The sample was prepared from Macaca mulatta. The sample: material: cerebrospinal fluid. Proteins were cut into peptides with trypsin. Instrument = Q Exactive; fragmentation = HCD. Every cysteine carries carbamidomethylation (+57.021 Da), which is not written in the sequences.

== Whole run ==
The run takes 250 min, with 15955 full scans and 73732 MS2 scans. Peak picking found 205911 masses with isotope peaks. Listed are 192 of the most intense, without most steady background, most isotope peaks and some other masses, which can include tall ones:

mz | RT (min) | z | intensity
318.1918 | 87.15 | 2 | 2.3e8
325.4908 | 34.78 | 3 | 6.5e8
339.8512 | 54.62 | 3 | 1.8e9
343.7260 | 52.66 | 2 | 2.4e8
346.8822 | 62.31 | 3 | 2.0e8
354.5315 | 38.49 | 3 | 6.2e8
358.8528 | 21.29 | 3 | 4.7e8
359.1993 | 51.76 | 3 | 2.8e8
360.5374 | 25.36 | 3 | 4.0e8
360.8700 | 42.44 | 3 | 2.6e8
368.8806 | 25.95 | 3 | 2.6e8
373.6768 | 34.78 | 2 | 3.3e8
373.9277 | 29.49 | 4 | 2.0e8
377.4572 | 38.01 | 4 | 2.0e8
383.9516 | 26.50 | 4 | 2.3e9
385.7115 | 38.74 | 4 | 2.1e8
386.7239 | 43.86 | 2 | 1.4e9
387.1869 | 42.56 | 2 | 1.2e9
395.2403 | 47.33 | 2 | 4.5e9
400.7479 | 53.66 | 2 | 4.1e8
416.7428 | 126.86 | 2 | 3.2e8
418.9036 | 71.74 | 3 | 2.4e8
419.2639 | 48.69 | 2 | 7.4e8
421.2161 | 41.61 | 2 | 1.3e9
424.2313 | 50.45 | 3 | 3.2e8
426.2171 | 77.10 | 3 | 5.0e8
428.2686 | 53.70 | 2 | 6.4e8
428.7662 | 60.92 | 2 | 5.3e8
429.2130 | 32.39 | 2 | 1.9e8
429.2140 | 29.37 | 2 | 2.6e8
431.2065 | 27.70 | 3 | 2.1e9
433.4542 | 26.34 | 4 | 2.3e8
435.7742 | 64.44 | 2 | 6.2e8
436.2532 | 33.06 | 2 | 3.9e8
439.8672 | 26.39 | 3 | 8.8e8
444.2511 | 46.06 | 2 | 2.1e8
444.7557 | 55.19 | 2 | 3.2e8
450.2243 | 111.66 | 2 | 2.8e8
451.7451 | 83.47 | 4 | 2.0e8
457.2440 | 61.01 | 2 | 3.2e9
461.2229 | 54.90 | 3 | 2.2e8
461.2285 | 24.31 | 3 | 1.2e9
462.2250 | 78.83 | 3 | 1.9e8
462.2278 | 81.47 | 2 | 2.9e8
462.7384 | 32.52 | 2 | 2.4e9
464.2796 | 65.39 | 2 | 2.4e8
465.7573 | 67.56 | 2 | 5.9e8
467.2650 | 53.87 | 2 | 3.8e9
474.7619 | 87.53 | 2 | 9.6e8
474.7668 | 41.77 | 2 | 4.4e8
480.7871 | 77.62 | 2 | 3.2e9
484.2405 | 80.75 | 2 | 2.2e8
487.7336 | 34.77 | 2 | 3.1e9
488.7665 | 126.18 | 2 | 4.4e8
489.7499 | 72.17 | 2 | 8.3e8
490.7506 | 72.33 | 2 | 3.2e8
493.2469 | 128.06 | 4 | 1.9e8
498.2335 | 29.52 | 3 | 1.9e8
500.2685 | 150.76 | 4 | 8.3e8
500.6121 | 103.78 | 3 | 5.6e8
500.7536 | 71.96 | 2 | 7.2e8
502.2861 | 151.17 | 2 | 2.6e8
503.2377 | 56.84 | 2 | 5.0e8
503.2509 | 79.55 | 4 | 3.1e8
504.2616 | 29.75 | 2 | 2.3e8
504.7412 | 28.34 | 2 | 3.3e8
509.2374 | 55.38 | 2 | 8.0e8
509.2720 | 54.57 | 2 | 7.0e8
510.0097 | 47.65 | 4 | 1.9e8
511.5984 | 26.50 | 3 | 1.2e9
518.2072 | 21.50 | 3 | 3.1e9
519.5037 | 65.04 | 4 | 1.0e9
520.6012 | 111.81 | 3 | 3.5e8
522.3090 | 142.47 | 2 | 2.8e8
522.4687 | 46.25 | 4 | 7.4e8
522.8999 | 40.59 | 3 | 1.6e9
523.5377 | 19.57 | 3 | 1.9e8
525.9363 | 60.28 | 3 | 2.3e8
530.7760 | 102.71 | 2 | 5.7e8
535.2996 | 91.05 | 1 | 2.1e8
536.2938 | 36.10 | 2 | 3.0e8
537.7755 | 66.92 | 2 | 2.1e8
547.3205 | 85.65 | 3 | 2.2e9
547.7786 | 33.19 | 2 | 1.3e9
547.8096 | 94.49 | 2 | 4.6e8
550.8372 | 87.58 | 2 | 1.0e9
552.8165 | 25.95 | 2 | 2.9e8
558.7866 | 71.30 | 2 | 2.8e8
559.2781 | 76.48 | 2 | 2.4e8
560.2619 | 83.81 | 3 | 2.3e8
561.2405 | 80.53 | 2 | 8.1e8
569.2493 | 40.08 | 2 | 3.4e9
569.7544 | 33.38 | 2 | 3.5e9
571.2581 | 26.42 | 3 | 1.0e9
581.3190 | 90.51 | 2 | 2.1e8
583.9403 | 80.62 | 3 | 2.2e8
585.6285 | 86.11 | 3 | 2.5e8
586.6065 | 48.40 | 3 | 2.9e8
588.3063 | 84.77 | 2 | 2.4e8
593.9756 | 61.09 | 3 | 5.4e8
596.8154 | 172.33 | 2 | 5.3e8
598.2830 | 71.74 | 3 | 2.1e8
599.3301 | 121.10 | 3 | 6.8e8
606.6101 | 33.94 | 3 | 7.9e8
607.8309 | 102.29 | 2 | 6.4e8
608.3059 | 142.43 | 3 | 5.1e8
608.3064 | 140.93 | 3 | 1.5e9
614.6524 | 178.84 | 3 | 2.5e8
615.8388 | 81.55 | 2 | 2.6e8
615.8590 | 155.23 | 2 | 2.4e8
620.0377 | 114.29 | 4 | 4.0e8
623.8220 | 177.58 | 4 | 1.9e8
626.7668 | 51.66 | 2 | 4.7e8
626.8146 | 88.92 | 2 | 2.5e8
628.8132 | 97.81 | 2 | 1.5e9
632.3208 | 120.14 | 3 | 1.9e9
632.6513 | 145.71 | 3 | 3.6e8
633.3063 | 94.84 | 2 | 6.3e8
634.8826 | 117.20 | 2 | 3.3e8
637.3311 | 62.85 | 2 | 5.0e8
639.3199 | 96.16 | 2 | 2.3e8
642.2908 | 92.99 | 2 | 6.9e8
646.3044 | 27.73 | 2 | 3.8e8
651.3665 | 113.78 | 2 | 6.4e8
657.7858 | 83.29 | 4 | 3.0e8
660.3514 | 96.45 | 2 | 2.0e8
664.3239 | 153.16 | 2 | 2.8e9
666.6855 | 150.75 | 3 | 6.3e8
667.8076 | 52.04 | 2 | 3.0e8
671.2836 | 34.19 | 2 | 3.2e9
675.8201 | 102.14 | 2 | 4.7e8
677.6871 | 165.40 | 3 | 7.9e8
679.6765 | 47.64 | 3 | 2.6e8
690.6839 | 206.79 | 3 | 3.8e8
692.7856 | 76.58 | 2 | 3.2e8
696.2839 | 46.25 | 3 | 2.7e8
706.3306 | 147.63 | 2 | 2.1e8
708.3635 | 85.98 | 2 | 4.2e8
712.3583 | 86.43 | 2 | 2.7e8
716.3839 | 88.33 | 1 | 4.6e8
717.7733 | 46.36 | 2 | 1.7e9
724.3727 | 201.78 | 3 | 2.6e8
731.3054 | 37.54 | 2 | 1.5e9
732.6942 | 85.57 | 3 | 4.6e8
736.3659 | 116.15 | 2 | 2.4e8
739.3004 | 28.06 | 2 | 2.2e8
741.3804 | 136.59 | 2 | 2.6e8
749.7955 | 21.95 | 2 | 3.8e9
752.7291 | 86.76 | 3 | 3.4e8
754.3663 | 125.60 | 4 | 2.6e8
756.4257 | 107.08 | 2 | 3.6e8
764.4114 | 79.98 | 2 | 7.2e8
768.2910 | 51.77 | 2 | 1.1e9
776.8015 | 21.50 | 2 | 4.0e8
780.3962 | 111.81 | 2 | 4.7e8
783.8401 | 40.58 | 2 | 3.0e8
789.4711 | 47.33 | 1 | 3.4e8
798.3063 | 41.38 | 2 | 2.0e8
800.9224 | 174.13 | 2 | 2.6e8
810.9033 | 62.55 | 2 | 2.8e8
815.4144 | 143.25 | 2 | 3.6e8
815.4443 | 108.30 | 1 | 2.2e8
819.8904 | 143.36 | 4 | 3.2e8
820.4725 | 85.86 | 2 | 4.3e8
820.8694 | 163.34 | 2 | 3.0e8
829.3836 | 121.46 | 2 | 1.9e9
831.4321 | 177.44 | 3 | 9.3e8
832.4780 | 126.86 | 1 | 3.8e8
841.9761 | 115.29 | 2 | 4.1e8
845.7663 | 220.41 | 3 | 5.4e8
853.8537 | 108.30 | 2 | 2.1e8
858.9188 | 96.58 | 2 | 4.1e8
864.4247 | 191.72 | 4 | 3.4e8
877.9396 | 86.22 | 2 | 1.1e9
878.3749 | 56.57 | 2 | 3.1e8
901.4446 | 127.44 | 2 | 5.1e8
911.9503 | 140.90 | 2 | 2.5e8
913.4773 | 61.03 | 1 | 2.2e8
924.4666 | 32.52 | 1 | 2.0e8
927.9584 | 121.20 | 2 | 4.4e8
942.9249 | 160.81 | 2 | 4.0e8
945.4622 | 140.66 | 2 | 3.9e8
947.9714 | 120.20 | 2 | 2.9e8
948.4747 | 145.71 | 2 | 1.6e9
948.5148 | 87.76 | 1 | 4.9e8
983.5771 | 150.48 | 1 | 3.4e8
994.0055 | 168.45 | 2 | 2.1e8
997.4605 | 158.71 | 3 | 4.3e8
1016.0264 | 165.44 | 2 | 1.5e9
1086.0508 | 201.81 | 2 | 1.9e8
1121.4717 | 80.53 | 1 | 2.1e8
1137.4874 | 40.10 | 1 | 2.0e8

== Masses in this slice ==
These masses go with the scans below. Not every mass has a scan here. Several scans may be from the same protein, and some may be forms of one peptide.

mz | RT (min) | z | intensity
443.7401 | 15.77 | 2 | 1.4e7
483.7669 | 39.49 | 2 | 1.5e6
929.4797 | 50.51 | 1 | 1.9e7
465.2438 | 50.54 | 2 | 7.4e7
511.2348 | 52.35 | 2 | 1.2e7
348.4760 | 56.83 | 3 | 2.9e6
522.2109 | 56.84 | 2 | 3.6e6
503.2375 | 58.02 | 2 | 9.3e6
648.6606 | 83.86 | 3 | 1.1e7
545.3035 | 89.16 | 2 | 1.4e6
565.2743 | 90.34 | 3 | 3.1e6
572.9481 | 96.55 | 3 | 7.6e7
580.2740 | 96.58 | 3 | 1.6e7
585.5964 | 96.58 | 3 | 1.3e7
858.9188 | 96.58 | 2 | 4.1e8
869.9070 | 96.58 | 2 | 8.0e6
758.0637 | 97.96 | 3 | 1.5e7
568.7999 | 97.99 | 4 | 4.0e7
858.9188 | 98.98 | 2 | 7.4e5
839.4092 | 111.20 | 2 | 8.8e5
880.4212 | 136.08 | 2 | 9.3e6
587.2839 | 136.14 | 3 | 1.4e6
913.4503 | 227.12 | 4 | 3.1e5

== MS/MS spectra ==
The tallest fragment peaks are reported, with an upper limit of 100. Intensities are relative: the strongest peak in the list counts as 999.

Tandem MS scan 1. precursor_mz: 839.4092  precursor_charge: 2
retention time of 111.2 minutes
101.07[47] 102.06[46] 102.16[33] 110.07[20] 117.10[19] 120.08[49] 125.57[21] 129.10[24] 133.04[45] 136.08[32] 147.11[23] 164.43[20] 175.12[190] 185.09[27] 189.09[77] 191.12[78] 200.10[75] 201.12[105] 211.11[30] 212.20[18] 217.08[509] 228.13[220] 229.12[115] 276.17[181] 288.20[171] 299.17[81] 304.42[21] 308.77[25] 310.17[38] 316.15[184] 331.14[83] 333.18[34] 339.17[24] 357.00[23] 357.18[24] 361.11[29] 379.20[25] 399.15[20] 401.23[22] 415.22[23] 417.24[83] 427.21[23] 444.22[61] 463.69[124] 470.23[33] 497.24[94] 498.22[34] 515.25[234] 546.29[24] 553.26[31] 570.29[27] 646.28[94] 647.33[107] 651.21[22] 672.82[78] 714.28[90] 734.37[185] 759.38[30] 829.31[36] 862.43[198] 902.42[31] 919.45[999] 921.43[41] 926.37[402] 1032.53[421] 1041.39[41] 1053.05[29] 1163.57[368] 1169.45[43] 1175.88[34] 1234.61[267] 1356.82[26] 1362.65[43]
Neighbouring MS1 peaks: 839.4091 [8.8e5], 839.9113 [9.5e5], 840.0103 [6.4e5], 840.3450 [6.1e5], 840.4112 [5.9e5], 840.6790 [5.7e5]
Proposed peptides:
1) SEVQAMLGQSTEELR | confident, 99%
Fragment matches: y1 at 175.12, y2 at 288.20, y3 at 417.24, y4 at 546.29, y5 at 647.33, y6 at 734.37, y7 at 862.43, y8 at 919.45, y9 at 1032.53, y10 at 1163.57, y11 at 1234.61, b2 at 217.08, b3 at 316.15, b5 at 515.25, b6 at 646.28, b7 at 759.38, y8-NH3 at 902.42, y12-H2O²⁺ at 672.82, b5-H2O at 497.24, b5-NH3 at 498.22, a2 at 189.09, QA internal at 200.10, EV-CO internal at 201.12, EV-H2O internal at 211.11, VQ internal at 228.13, EV internal at 229.12, VQA internal at 299.17, QAM internal at 331.14, EVQ-H2O internal at 339.17, EVQ internal at 357.18, Q immonium at 101.07, E immonium at 102.06

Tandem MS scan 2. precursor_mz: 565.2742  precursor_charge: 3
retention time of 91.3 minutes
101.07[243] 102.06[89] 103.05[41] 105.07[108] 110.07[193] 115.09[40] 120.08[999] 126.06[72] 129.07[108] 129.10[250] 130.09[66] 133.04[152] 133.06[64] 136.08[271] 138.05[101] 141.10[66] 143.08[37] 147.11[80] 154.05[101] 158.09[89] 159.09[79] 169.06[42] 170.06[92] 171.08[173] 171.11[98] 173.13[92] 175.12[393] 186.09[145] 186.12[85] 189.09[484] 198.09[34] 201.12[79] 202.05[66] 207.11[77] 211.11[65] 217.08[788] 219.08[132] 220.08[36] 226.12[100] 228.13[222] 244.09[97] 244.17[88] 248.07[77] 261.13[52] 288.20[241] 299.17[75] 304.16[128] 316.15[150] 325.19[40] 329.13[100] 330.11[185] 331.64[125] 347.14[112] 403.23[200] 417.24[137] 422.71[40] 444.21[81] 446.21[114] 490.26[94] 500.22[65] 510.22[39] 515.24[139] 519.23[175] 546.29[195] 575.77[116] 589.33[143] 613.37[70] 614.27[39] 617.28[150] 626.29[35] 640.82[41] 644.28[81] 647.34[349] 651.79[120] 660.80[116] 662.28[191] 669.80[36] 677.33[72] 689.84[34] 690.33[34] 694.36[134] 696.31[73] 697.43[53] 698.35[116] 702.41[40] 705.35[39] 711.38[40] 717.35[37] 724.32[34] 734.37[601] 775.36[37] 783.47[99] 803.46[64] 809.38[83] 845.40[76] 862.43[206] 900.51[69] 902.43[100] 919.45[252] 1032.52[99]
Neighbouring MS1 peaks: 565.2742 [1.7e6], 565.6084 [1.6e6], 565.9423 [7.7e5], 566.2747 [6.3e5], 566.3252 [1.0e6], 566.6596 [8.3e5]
Against scan 1, this peptide measures about 16.00 Da heavier. Recurring here: scan 1's y2, y3, y4, y5, y6, y7, y8 and y9. Shifted by that mass: that scan's b6 to 662.28, b7 to 775.36.
Proposed peptides:
1) SEVQAM[Oxidation]LGQSTEELR | confident, 99%
Fragment matches: y1 at 175.12, y2 at 288.20, y3 at 417.24, y4 at 546.29, y5 at 647.34, y6 at 734.37, y7 at 862.43, y8 at 919.45, y9 at 1032.52, y12²⁺ at 689.84, b2 at 217.08, b3 at 316.15, b4 at 444.21, b5 at 515.24, b6 at 662.28, b7 at 775.36, y1-NH3 at 158.09, y6-NH3 at 717.35, y7-NH3 at 845.40, y7-H2O²⁺ at 422.71, y8-NH3 at 902.43, b6-H2O at 644.28, a2 at 189.09, VQA internal at 299.17, QAM[Oxidation] internal at 347.14, VQAM[Oxidation] internal at 446.21, Q immonium at 101.07, E immonium at 102.06

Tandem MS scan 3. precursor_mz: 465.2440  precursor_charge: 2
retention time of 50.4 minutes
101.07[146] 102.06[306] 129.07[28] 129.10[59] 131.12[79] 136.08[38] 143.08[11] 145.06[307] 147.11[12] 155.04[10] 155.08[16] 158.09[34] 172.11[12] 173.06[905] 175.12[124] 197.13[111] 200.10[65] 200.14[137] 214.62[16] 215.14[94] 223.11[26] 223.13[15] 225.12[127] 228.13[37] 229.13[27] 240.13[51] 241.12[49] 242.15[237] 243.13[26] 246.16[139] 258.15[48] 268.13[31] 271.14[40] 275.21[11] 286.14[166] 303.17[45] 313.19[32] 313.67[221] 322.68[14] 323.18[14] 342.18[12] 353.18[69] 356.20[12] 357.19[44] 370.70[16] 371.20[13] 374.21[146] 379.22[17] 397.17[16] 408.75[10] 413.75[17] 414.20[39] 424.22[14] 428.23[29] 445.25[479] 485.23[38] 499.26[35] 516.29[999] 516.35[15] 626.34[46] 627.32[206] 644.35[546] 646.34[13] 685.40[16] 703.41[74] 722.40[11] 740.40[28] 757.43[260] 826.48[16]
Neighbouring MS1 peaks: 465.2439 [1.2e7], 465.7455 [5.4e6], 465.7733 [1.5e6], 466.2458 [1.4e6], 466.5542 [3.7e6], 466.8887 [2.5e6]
Proposed peptides:
1) [Carbamyl]-ELQAAQAR | fairly confident, 90%
Fragment matches: y1 at 175.12, y2 at 246.16, y3 at 374.21, y4 at 445.25, y4²⁺ at 223.13, y5 at 516.29, y6 at 644.35, y6²⁺ at 322.68, y7 at 757.43, y7²⁺ at 379.22, b1 at 173.06, b2 at 286.14, b3 at 414.20, b4 at 485.23, y1-NH3 at 158.09, y2-NH3 at 229.13, y3-H2O at 356.20, y3-NH3 at 357.19, y4-NH3 at 428.23, y4-NH3²⁺ at 214.62, y5-NH3 at 499.26, y6-NH3 at 627.32, y7-NH3 at 740.40, y7-NH3²⁺ at 370.70, b2-H2O at 268.13, b3-NH3 at 397.17, a1 at 145.06, a2 at 258.15, AA internal at 143.08, QA-CO internal at 172.11, QA internal at 200.10, LQ internal at 242.15, QAA internal at 271.14, LQA internal at 313.19, AAQA internal at 342.18, Q immonium at 101.07, E immonium at 102.06

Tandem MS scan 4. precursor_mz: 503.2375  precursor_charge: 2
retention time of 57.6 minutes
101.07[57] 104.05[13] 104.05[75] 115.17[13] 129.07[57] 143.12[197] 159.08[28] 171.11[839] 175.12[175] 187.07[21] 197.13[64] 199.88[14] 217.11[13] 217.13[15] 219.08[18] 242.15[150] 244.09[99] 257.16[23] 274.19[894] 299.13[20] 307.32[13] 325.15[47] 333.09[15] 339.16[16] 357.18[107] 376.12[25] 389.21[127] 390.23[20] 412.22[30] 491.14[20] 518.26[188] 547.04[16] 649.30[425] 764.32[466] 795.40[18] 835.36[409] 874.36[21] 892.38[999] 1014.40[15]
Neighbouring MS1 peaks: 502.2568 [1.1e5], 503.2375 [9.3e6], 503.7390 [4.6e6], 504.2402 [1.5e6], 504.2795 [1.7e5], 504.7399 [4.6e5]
Proposed peptides:
1) LGADMEDVR | confident, 99%
Fragment matches: y1 at 175.12, y2 at 274.19, y3 at 389.21, y4 at 518.26, y5 at 649.30, y5²⁺ at 325.15, y6 at 764.32, y7 at 835.36, y8 at 892.38, b2 at 171.11, b3 at 242.15, b4 at 357.18, y2-NH3 at 257.16, y8-H2O at 874.36, b4-H2O at 339.16, a2 at 143.12, GA-CO internal at 101.07, GA internal at 129.07, AD-CO internal at 159.08, AD internal at 187.07, GAD internal at 244.09, DME internal at 376.12, DMED internal at 491.14, M immonium at 104.05

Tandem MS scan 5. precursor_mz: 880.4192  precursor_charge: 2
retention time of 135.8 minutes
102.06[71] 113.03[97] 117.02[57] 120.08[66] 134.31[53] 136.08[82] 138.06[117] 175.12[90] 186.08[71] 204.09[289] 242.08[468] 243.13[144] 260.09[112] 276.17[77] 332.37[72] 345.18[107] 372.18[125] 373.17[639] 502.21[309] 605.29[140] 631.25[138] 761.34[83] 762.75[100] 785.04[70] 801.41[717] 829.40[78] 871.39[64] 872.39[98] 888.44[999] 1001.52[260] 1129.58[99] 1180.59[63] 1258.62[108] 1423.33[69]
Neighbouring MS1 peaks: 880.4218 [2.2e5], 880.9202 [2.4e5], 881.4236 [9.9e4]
Proposed peptides:
1) [Carbamyl]-SELEEQLSPVAEETR | fairly confident, 90%
Fragment matches: y1 at 175.12, y2 at 276.17, y5 at 605.29, y7 at 801.41, y8 at 888.44, y9 at 1001.52, y10 at 1129.58, y11 at 1258.62, b2 at 260.09, b3 at 373.17, b4 at 502.21, b5 at 631.25, b7 at 872.39, b2-H2O at 242.08, a3 at 345.18, EL internal at 243.13, ELE internal at 372.18, E immonium at 102.06

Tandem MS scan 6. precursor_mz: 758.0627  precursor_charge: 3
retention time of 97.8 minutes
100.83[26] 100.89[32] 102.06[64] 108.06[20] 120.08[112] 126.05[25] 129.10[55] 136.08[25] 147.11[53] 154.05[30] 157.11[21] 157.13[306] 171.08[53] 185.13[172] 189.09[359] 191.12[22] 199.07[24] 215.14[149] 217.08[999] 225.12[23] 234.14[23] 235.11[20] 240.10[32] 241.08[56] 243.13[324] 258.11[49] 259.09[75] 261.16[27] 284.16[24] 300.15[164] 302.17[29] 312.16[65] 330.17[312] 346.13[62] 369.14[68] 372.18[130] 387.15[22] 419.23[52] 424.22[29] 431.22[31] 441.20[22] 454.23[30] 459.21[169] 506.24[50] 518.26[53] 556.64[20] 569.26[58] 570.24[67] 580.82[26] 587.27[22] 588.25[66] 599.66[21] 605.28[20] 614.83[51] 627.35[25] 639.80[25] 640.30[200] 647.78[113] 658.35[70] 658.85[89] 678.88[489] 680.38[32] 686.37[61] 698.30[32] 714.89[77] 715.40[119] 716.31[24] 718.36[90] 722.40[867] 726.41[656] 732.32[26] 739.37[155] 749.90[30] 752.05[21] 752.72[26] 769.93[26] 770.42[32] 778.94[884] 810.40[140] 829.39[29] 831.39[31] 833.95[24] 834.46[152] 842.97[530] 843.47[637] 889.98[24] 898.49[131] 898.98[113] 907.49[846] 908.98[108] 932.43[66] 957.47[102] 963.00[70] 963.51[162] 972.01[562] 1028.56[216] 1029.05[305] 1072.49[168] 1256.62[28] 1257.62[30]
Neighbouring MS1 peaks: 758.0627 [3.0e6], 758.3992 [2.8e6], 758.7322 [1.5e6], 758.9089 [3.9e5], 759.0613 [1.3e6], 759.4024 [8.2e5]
Proposed peptides:
1) SELEEQLSPVAEETRARLSK | confident, 99%
Fragment matches: y1 at 147.11, y2 at 234.14, y10²⁺ at 580.82, y12²⁺ at 678.88, y13²⁺ at 722.40, y14²⁺ at 778.94, y15²⁺ at 842.97, y16²⁺ at 907.49, y17²⁺ at 972.01, y18²⁺ at 1028.56, b2 at 217.08, b3 at 330.17, b4 at 459.21, b5 at 588.25, b6 at 716.31, b7 at 829.39, y1-H2O at 129.10, y14-H2O²⁺ at 769.93, y15-NH3²⁺ at 834.46, y16-H2O²⁺ at 898.49, y16-NH3²⁺ at 898.98, y17-H2O²⁺ at 963.00, b2-H2O at 199.07, b3-H2O at 312.16, b4-H2O at 441.20, b5-H2O at 570.24, b6-H2O at 698.30, a2 at 189.09, a3 at 302.17, precursor-H2O³⁺ at 752.05, EL-CO internal at 215.14, EL-H2O internal at 225.12, EQ-H2O internal at 240.10, EE-H2O internal at 241.08, EL internal at 243.13, EQ internal at 258.11, EE internal at 259.09, SPV internal at 284.16, VAE internal at 300.15, EEQ-H2O internal at 369.14, ELE internal at 372.18, EEQ internal at 387.15, E immonium at 102.06, y15²⁺ M+1 at 843.47, y18²⁺ M+1 at 1029.05

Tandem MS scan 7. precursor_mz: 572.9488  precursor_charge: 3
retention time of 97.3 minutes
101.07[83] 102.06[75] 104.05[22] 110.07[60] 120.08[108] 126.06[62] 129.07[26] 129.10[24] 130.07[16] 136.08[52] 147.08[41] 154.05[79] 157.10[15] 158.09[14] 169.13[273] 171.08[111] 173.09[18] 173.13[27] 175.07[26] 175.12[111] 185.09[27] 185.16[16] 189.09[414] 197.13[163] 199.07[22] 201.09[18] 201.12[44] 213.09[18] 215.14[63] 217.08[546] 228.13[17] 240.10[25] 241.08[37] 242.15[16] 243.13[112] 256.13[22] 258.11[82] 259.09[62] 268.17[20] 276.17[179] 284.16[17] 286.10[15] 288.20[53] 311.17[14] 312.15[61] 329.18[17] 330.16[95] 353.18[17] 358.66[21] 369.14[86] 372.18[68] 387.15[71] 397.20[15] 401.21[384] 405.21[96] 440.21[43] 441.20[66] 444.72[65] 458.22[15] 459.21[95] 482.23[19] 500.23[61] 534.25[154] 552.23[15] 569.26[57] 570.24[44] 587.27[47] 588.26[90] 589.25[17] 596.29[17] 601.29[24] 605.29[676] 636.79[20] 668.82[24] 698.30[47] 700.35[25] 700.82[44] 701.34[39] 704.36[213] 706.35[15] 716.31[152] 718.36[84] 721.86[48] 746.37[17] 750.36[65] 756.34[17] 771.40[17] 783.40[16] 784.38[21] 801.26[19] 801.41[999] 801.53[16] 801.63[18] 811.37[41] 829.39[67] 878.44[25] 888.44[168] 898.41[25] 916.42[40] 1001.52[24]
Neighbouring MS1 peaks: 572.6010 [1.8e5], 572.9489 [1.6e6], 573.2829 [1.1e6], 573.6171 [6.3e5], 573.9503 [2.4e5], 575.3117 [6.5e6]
Compared with scan 5, the neutral mass is about 43.00 Da lighter. Recurring here: that scan's y1, y2, y5, y7, y8 and y9. Moved by the same mass: that scan's b2 to 217.08, b3 to 330.16, b4 to 459.21, b7 to 829.39.
Proposed peptides:
1) SELEEQLSPVAEETR | confident, 98%
Fragment matches: y1 at 175.12, y2 at 276.17, y3 at 405.21, y4 at 534.25, y5 at 605.29, y6 at 704.36, y7 at 801.41, y7²⁺ at 401.21, y8 at 888.44, y8²⁺ at 444.72, y9 at 1001.52, b2 at 217.08, b3 at 330.16, b4 at 459.21, b6 at 716.31, b7 at 829.39, y1-NH3 at 158.09, y7-H2O at 783.40, y7-NH3 at 784.38, b2-H2O at 199.07, b3-H2O at 312.15, b4-H2O at 441.20, b5-H2O at 570.24, b6-H2O at 698.30, b8-H2O at 898.41, a2 at 189.09, SP-CO internal at 157.10, PV-CO internal at 169.13, AE-CO internal at 173.09, LS-CO internal at 173.13, SP internal at 185.09, PV internal at 197.13, AE internal at 201.09, LS internal at 201.12, EL-CO internal at 215.14, EQ-H2O internal at 240.10, EE-H2O internal at 241.08, QL internal at 242.15, EL internal at 243.13, EQ internal at 258.11, EE internal at 259.09, PVA internal at 268.17, SPV internal at 284.16, QLS-H2O internal at 311.17, QLS internal at 329.18, EEQ-H2O internal at 369.14, ELE internal at 372.18, EEQ internal at 387.15, PVAE internal at 397.20, LEEQ internal at 500.23, Q immonium at 101.07, E immonium at 102.06

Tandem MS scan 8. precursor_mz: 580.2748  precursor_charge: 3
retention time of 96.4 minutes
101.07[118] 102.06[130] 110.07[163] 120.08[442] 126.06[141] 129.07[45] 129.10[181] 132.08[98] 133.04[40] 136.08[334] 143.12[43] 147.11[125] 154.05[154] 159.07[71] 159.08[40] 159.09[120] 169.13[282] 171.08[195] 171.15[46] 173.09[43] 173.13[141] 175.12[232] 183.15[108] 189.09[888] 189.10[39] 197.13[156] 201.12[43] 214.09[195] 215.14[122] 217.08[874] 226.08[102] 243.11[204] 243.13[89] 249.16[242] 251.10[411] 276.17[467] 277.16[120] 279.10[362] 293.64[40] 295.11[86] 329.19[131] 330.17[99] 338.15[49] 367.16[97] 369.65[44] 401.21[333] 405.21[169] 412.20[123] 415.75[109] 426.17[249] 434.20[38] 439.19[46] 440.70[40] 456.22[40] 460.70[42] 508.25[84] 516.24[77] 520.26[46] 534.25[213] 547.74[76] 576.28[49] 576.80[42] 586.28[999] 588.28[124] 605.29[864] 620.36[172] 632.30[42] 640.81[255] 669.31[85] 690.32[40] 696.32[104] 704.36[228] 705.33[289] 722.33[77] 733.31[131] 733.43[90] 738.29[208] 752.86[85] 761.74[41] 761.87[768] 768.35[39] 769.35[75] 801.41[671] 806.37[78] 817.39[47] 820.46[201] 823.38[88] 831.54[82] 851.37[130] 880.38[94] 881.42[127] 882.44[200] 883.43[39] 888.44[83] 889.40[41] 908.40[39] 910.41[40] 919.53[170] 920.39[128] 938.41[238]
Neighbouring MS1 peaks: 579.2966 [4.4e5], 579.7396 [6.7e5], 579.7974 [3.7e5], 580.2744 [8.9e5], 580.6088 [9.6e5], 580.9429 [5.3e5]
Against scan 7, the neutral mass is about 21.98 Da heavier. Shared peaks include that scan's y2, y3, y4, y5, y6, y7, y7²⁺ and y8. Moved by the same mass: scan 7's b6 to 738.29, b7 to 851.37.
Proposed peptides:
1) SELEEQLSPVAEETR, carrying a sodium ion in place of a proton (+21.982 Da) at an undetermined site | fairly confident, 90%
Fragment matches: y1 at 175.12, y2 at 276.17, y3 at 405.21, y4 at 534.25, y5 at 605.29, y6 at 704.36, y7 at 801.41, y7²⁺ at 401.21, y8 at 888.44, y11²⁺ at 640.81, y12²⁺ at 705.33, y13²⁺ at 761.87, y13³⁺ at 508.25, b2 at 217.08, b3 at 330.17, b6 at 738.29, b7 at 851.37, b8 at 938.41, y4-H2O at 516.24, y12-H2O²⁺ at 696.32, y13-H2O²⁺ at 752.86, y14-H2O²⁺ at 817.39, b8-H2O at 920.39, a2 at 189.09, a7 at 823.38, a8 at 910.41, PV-CO internal at 169.13, LS-CO internal at 173.13, PV internal at 197.13, LS internal at 201.12, EL-CO internal at 215.14, EL internal at 243.13, Q immonium at 101.07, E immonium at 102.06

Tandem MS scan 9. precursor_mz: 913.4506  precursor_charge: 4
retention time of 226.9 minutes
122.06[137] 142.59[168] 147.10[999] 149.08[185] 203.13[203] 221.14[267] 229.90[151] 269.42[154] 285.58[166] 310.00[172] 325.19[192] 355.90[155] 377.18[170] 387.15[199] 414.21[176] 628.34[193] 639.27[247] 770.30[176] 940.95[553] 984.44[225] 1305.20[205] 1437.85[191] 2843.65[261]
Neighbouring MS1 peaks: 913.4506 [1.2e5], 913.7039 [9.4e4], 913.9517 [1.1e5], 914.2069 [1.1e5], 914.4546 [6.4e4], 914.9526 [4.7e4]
Proposed peptides:
1) WVQTLSEQVQEELLSPQVTQELTTLMDETM[Oxidation]K | tentative, 55%
Fragment matches: y5 at 639.27, y6 at 770.30, y8 at 984.44, y16²⁺ at 940.95, b3 at 414.21, b5 at 628.34, y3-H2O at 377.18, QEE internal at 387.15

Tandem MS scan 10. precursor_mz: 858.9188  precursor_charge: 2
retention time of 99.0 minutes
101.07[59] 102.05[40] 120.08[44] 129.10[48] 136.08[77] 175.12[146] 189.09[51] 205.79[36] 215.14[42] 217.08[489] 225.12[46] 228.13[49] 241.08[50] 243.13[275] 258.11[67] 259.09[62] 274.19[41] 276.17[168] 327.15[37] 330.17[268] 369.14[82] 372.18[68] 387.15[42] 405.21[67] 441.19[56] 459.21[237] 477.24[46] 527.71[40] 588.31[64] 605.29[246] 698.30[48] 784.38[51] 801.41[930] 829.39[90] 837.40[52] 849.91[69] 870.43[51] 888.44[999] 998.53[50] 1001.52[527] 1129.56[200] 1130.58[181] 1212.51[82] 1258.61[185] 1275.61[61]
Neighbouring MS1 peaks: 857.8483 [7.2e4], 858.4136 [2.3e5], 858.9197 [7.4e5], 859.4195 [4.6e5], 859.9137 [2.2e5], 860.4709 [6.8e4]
Same neutral mass as scan 7, in a different charge state, but 2 min later. Recurring here: scan 7's b7, y1, y2, y3, y5, y7, y8 and y9.
Proposed peptides:
1) SELEEQLSPVAEETR | confident, 99%
Fragment matches: y1 at 175.12, y2 at 276.17, y3 at 405.21, y5 at 605.29, y7 at 801.41, y8 at 888.44, y9 at 1001.52, y11 at 1258.61, b2 at 217.08, b3 at 330.17, b4 at 459.21, b7 at 829.39, y7-NH3 at 784.38, y8-H2O at 870.43, b4-H2O at 441.19, b6-H2O at 698.30, a2 at 189.09, precursor-H2O²⁺ at 849.91, EL-CO internal at 215.14, EL-H2O internal at 225.12, EE-H2O internal at 241.08, EL internal at 243.13, EQ internal at 258.11, EE internal at 259.09, EEQ-H2O internal at 369.14, ELE internal at 372.18, EEQ internal at 387.15, Q immonium at 101.07, E immonium at 102.05

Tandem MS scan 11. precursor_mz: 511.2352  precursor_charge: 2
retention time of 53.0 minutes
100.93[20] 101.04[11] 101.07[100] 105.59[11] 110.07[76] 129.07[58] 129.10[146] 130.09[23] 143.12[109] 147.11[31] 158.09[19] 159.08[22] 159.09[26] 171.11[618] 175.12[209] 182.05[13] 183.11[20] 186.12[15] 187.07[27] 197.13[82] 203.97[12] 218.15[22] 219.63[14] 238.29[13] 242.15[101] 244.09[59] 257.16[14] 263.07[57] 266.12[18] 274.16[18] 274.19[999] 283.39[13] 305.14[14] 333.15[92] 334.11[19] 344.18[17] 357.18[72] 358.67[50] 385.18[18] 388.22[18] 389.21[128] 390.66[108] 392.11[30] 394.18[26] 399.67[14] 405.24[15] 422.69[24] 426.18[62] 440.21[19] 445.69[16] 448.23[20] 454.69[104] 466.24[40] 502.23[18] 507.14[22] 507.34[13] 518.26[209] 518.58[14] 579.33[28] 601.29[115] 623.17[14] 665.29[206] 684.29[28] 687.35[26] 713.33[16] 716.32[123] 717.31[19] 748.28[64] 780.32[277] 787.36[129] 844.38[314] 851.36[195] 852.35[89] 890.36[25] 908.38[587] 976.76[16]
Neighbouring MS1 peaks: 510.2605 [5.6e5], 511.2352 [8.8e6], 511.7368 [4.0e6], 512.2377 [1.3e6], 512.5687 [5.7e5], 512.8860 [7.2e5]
Compared with scan 4, this peptide measures about 16.00 Da heavier. Shared peaks include scan 4's b2, b3, b4, y1, y2, y3 and y4. Shifted by that mass, divided by the ion's charge: that scan's y5 to 665.29, y5²⁺ to 333.15, y6 to 780.32, y7 to 851.36, y8 to 908.38.
Proposed peptides:
1) LGADM[Oxidation]EDVR | confident, 99%
Fragment matches: y1 at 175.12, y2 at 274.19, y3 at 389.21, y4 at 518.26, y5 at 665.29, y5²⁺ at 333.15, y6 at 780.32, y6²⁺ at 390.66, y7 at 851.36, y7²⁺ at 426.18, y8 at 908.38, y8²⁺ at 454.69, b2 at 171.11, b3 at 242.15, b4 at 357.18, b7 at 748.28, y1-NH3 at 158.09, y2-NH3 at 257.16, y5-CH4SO at 601.29, y6-CH4SO at 716.32, y6-CH4SO²⁺ at 358.67, y7-CH4SO at 787.36, y7-CH4SO²⁺ at 394.18, y8-CH4SO at 844.38, y8-H2O at 890.36, y8-CH4SO²⁺ at 422.69, y8-H2O²⁺ at 445.69, b5-CH4SO at 440.21, b7-CH4SO at 684.29, a2 at 143.12, precursor-H2O²⁺ at 502.23, GA-CO internal at 101.07, GA internal at 129.07, AD-CO internal at 159.08, AD internal at 187.07, GAD internal at 244.09, DM[Oxidation] internal at 263.07, ADM[Oxidation] internal at 334.11, DM[Oxidation]E internal at 392.11, DM[Oxidation]ED internal at 507.14

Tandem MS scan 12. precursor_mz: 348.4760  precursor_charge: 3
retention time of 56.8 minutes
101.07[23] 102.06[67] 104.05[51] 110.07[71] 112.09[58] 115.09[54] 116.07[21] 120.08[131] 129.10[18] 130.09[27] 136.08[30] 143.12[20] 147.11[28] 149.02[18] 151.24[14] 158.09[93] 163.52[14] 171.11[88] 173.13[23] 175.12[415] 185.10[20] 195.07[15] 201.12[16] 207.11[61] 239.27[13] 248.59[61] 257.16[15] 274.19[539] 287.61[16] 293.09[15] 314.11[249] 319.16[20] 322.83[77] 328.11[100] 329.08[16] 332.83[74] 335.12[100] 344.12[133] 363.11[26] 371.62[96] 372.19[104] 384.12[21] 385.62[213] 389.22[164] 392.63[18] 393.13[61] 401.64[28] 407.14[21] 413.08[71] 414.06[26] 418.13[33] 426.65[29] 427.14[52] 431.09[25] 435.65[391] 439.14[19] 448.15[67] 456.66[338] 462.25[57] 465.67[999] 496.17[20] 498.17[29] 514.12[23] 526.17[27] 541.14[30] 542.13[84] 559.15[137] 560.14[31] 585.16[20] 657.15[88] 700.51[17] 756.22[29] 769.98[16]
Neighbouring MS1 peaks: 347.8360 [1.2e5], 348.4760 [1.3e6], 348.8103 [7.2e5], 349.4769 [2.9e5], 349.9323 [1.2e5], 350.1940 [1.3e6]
Against scan 4, this peptide measures about 37.95 Da heavier. The peaks in common include that scan's b2, y1, y2 and y3. Shifted by that mass, divided by the ion's charge: scan 4's y5²⁺ to 344.12.
Proposed peptides:
1) LGADMEDVR with a calcium ion in place of two protons (+37.947 Da) (unlocalised) | fairly confident, 90%
Fragment matches: y1 at 175.12, y2 at 274.19, y3 at 389.22, y5²⁺ at 344.12, y6²⁺ at 401.64, y8²⁺ at 465.67, b2 at 171.11, y1-NH3 at 158.09, y2-NH3 at 257.16, y3-NH3 at 372.19, y5-H2O²⁺ at 335.12, y6-H2O²⁺ at 392.63, y6-NH3²⁺ at 393.13, y8-H2O²⁺ at 456.66, a2 at 143.12, DME[Cation:Ca] internal at 414.06, M immonium at 104.05, R-NH3 immonium at 112.09

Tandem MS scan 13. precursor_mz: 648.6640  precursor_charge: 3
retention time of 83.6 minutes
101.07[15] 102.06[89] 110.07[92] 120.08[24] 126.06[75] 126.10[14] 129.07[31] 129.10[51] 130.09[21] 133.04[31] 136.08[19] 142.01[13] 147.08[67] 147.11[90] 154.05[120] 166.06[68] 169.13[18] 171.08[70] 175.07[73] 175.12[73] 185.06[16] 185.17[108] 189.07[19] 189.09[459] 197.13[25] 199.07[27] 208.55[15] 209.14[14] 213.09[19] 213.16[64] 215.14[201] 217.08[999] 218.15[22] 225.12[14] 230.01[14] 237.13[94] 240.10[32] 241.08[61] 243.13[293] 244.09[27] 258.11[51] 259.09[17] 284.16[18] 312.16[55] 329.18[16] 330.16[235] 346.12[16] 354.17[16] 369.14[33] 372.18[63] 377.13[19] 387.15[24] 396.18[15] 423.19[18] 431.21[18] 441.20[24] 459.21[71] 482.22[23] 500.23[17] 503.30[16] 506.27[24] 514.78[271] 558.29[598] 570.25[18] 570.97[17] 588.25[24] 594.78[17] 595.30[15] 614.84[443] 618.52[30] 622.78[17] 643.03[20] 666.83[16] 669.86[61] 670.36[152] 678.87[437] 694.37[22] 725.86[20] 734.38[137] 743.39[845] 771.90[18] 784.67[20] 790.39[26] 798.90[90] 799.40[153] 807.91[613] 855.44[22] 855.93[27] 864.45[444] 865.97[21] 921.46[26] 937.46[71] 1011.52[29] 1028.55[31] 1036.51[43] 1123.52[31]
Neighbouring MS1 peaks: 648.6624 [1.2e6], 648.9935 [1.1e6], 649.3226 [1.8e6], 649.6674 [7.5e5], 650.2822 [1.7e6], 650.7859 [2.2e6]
Compared with scan 7, this peptide measures about 227.15 Da heavier. Shared peaks include scan 7's b2, b3, b4 and y1. Moved by the same mass, divided by the ion's charge: that scan's y7 to 1028.55 (y9 here), y7²⁺ to 514.78 (y9²⁺ here), y8²⁺ to 558.29 (y10²⁺ here).
Proposed peptides:
1) SELEEQLSPVAEETRAR | fairly confident, 90%
Fragment matches: y1 at 175.12, y9 at 1028.55, y9²⁺ at 514.78, y10²⁺ at 558.29, y11²⁺ at 614.84, y12²⁺ at 678.87, y13²⁺ at 743.39, y14²⁺ at 807.91, y15²⁺ at 864.45, b2 at 217.08, b3 at 330.16, b4 at 459.21, b5 at 588.25, y9-NH3 at 1011.52, y9-NH3²⁺ at 506.27, y12-H2O²⁺ at 669.86, y12-NH3²⁺ at 670.36, y13-H2O²⁺ at 734.38, y14-H2O²⁺ at 798.90, y15-H2O²⁺ at 855.44, y15-NH3²⁺ at 855.93, b2-H2O at 199.07, b3-H2O at 312.16, b4-H2O at 441.20, a2 at 189.09, a4 at 431.21, PV-CO internal at 169.13, PV internal at 197.13, EL-CO internal at 215.14, EL-H2O internal at 225.12, EQ-H2O internal at 240.10, EE-H2O internal at 241.08, EL internal at 243.13, EQ internal at 258.11, EE internal at 259.09, SPV internal at 284.16, QLS internal at 329.18, ELE-H2O internal at 354.17, EEQ-H2O internal at 369.14, ELE internal at 372.18, EEQ internal at 387.15, LEEQ internal at 500.23, Q immonium at 101.07, E immonium at 102.06, y14-H2O²⁺ M+1 at 799.40

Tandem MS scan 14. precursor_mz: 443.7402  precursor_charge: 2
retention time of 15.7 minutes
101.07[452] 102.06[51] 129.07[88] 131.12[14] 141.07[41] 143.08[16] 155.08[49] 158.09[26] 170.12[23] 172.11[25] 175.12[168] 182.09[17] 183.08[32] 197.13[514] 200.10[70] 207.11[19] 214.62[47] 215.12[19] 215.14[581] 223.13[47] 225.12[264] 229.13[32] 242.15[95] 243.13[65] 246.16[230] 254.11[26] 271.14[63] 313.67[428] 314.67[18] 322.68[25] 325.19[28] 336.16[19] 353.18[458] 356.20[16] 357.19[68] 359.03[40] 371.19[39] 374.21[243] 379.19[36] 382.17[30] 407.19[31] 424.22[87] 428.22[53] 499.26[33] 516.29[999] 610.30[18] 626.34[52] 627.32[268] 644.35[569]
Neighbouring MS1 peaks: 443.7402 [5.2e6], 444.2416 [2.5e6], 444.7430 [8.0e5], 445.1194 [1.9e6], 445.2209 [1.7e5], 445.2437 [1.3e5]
Relative to scan 3, the neutral mass is about 43.01 Da lighter. The peaks in common include that scan's y1, y2, y3, y4²⁺, y5, y6 and y6²⁺. Moved by the same mass: that scan's b2 to 243.13, b3 to 371.19.
Proposed peptides:
1) ELQAAQAR | confident, 99%
Fragment matches: y1 at 175.12, y2 at 246.16, y3 at 374.21, y4²⁺ at 223.13, y5 at 516.29, y6 at 644.35, y6²⁺ at 322.68, b2 at 243.13, b3 at 371.19, y1-NH3 at 158.09, y2-NH3 at 229.13, y3-H2O at 356.20, y3-NH3 at 357.19, y4-NH3 at 428.22, y4-NH3²⁺ at 214.62, y5-NH3 at 499.26, y6-NH3 at 627.32, b2-H2O at 225.12, b3-H2O at 353.18, b4-H2O at 424.22, a1 at 102.06, a2 at 215.14, AA internal at 143.08, QA-CO internal at 172.11, QA internal at 200.10, LQ internal at 242.15, QAA internal at 271.14, Q immonium at 101.07

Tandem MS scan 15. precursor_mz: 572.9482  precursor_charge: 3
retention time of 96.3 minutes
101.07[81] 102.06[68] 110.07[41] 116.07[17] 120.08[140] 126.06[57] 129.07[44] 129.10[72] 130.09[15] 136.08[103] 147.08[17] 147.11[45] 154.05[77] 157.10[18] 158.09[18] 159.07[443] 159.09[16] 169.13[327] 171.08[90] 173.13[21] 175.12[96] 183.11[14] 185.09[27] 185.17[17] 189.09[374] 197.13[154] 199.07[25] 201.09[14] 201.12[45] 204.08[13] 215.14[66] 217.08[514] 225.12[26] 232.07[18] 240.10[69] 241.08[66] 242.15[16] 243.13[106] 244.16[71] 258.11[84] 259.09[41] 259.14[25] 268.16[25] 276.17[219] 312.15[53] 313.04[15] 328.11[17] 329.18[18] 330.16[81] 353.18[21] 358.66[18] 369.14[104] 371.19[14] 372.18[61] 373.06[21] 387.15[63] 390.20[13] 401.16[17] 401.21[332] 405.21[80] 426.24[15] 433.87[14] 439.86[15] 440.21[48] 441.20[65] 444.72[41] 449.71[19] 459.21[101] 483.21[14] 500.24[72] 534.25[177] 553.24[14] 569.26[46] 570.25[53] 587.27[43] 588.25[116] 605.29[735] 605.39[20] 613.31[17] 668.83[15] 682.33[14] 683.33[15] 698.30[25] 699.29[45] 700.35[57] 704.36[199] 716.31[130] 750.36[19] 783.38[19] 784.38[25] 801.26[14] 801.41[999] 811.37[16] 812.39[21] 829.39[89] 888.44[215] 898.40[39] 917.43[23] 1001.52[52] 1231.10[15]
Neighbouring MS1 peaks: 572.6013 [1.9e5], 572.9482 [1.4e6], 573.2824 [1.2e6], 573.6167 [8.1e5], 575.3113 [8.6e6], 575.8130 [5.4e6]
Same neutral mass as scan 10, in a different charge state, but 3 min earlier. The peaks in common include scan 10's b7, y1, y2, y3, y5, y7, y8 and y9.
Proposed peptides:
1) SELEEQLSPVAEETR | confident, 99%
Fragment matches: y1 at 175.12, y2 at 276.17, y3 at 405.21, y4 at 534.25, y5 at 605.29, y6 at 704.36, y7 at 801.41, y7²⁺ at 401.21, y8 at 888.44, y8²⁺ at 444.72, y9 at 1001.52, b2 at 217.08, b3 at 330.16, b4 at 459.21, b5 at 588.25, b6 at 716.31, b7 at 829.39, y1-NH3 at 158.09, y2-NH3 at 259.14, y7-NH3 at 784.38, b2-H2O at 199.07, b3-H2O at 312.15, b4-H2O at 441.20, b5-H2O at 570.25, b6-H2O at 698.30, a2 at 189.09, SP-CO internal at 157.10, PV-CO internal at 169.13, LS-CO internal at 173.13, LS-H2O internal at 183.11, SP internal at 185.09, PV internal at 197.13, AE internal at 201.09, LS internal at 201.12, EL-CO internal at 215.14, EL-H2O internal at 225.12, EQ-H2O internal at 240.10, EE-H2O internal at 241.08, QL internal at 242.15, EL internal at 243.13, EQ internal at 258.11, EE internal at 259.09, PVA internal at 268.16, QLS internal at 329.18, EQL-H2O internal at 353.18, EEQ-H2O internal at 369.14, EQL internal at 371.19, ELE internal at 372.18, EEQ internal at 387.15, LEEQ internal at 500.24, Q immonium at 101.07, E immonium at 102.06

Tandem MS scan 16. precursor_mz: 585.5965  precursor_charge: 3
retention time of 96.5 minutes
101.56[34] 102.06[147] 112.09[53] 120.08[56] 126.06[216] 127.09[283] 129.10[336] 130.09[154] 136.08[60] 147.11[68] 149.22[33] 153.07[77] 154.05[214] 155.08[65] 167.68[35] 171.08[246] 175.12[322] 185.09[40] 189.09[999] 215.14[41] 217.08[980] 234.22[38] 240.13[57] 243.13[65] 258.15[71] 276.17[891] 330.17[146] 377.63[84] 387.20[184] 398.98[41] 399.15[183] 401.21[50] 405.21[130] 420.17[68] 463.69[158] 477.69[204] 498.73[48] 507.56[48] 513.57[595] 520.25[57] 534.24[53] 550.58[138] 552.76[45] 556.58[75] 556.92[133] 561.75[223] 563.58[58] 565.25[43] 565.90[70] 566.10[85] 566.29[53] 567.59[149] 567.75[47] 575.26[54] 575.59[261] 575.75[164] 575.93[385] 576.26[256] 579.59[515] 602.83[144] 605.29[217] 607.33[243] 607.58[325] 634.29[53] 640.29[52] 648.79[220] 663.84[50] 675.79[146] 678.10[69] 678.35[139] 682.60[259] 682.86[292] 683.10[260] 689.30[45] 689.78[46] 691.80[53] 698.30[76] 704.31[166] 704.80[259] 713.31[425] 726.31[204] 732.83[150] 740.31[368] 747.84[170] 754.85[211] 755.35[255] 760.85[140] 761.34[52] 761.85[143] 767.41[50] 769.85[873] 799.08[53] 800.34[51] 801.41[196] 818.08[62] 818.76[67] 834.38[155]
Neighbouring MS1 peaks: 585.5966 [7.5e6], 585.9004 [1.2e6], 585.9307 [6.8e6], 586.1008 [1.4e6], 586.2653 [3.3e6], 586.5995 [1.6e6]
Proposed peptides: no peptide assigned

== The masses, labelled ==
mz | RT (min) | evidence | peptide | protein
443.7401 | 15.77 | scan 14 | ELQAAQAR | APOE
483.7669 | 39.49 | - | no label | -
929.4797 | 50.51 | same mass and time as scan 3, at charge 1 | [Carbamyl]-ELQAAQAR | APOE
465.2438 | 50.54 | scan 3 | [Carbamyl]-ELQAAQAR | APOE
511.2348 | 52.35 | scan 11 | LGADM[Oxidation]EDVR | APOE
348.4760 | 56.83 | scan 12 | LGADMEDVR, carrying a calcium ion in place of two protons (+37.947 Da) at an undetermined site | APOE
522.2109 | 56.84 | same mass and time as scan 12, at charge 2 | LGADMEDVR with a calcium ion in place of two protons (+37.947 Da) (unlocalised) | APOE
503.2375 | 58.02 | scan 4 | LGADMEDVR | APOE
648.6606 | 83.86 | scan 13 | SELEEQLSPVAEETRAR | APOE
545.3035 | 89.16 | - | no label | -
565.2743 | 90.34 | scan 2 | SEVQAM[Oxidation]LGQSTEELR | APOE
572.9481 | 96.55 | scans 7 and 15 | SELEEQLSPVAEETR | APOE
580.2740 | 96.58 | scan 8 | SELEEQLSPVAEETR and a sodium ion in place of a proton (+21.982 Da), position not fixed by the fragments | APOE
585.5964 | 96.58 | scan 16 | no label | -
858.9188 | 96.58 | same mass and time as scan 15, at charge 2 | SELEEQLSPVAEETR | APOE
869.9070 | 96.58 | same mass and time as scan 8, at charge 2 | SELEEQLSPVAEETR + a sodium ion in place of a proton (+21.982 Da) (site open) | APOE
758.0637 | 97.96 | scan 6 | SELEEQLSPVAEETRARLSK | APOE
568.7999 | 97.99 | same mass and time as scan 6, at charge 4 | SELEEQLSPVAEETRARLSK | APOE
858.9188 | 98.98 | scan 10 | SELEEQLSPVAEETR | APOE
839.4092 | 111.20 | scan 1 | SEVQAMLGQSTEELR | APOE
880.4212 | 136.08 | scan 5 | [Carbamyl]-SELEEQLSPVAEETR | APOE
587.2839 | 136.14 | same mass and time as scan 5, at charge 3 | [Carbamyl]-SELEEQLSPVAEETR | APOE
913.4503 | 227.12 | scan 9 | WVQTLSEQVQEELLSPQVTQELTTLMDETM[Oxidation]K (uncertain) | APOE, if the peptide is right

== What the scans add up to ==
- Scans 1, 2, 3, 4, 5, 6, 7, 8, 10, 11, 12, 13, 14 and 15: 6 peptides of Apolipoprotein E (APOE, Q28502). These scans cover residues 94-130 and 138-152 of its 295 residues. Scan 9 may belong here too.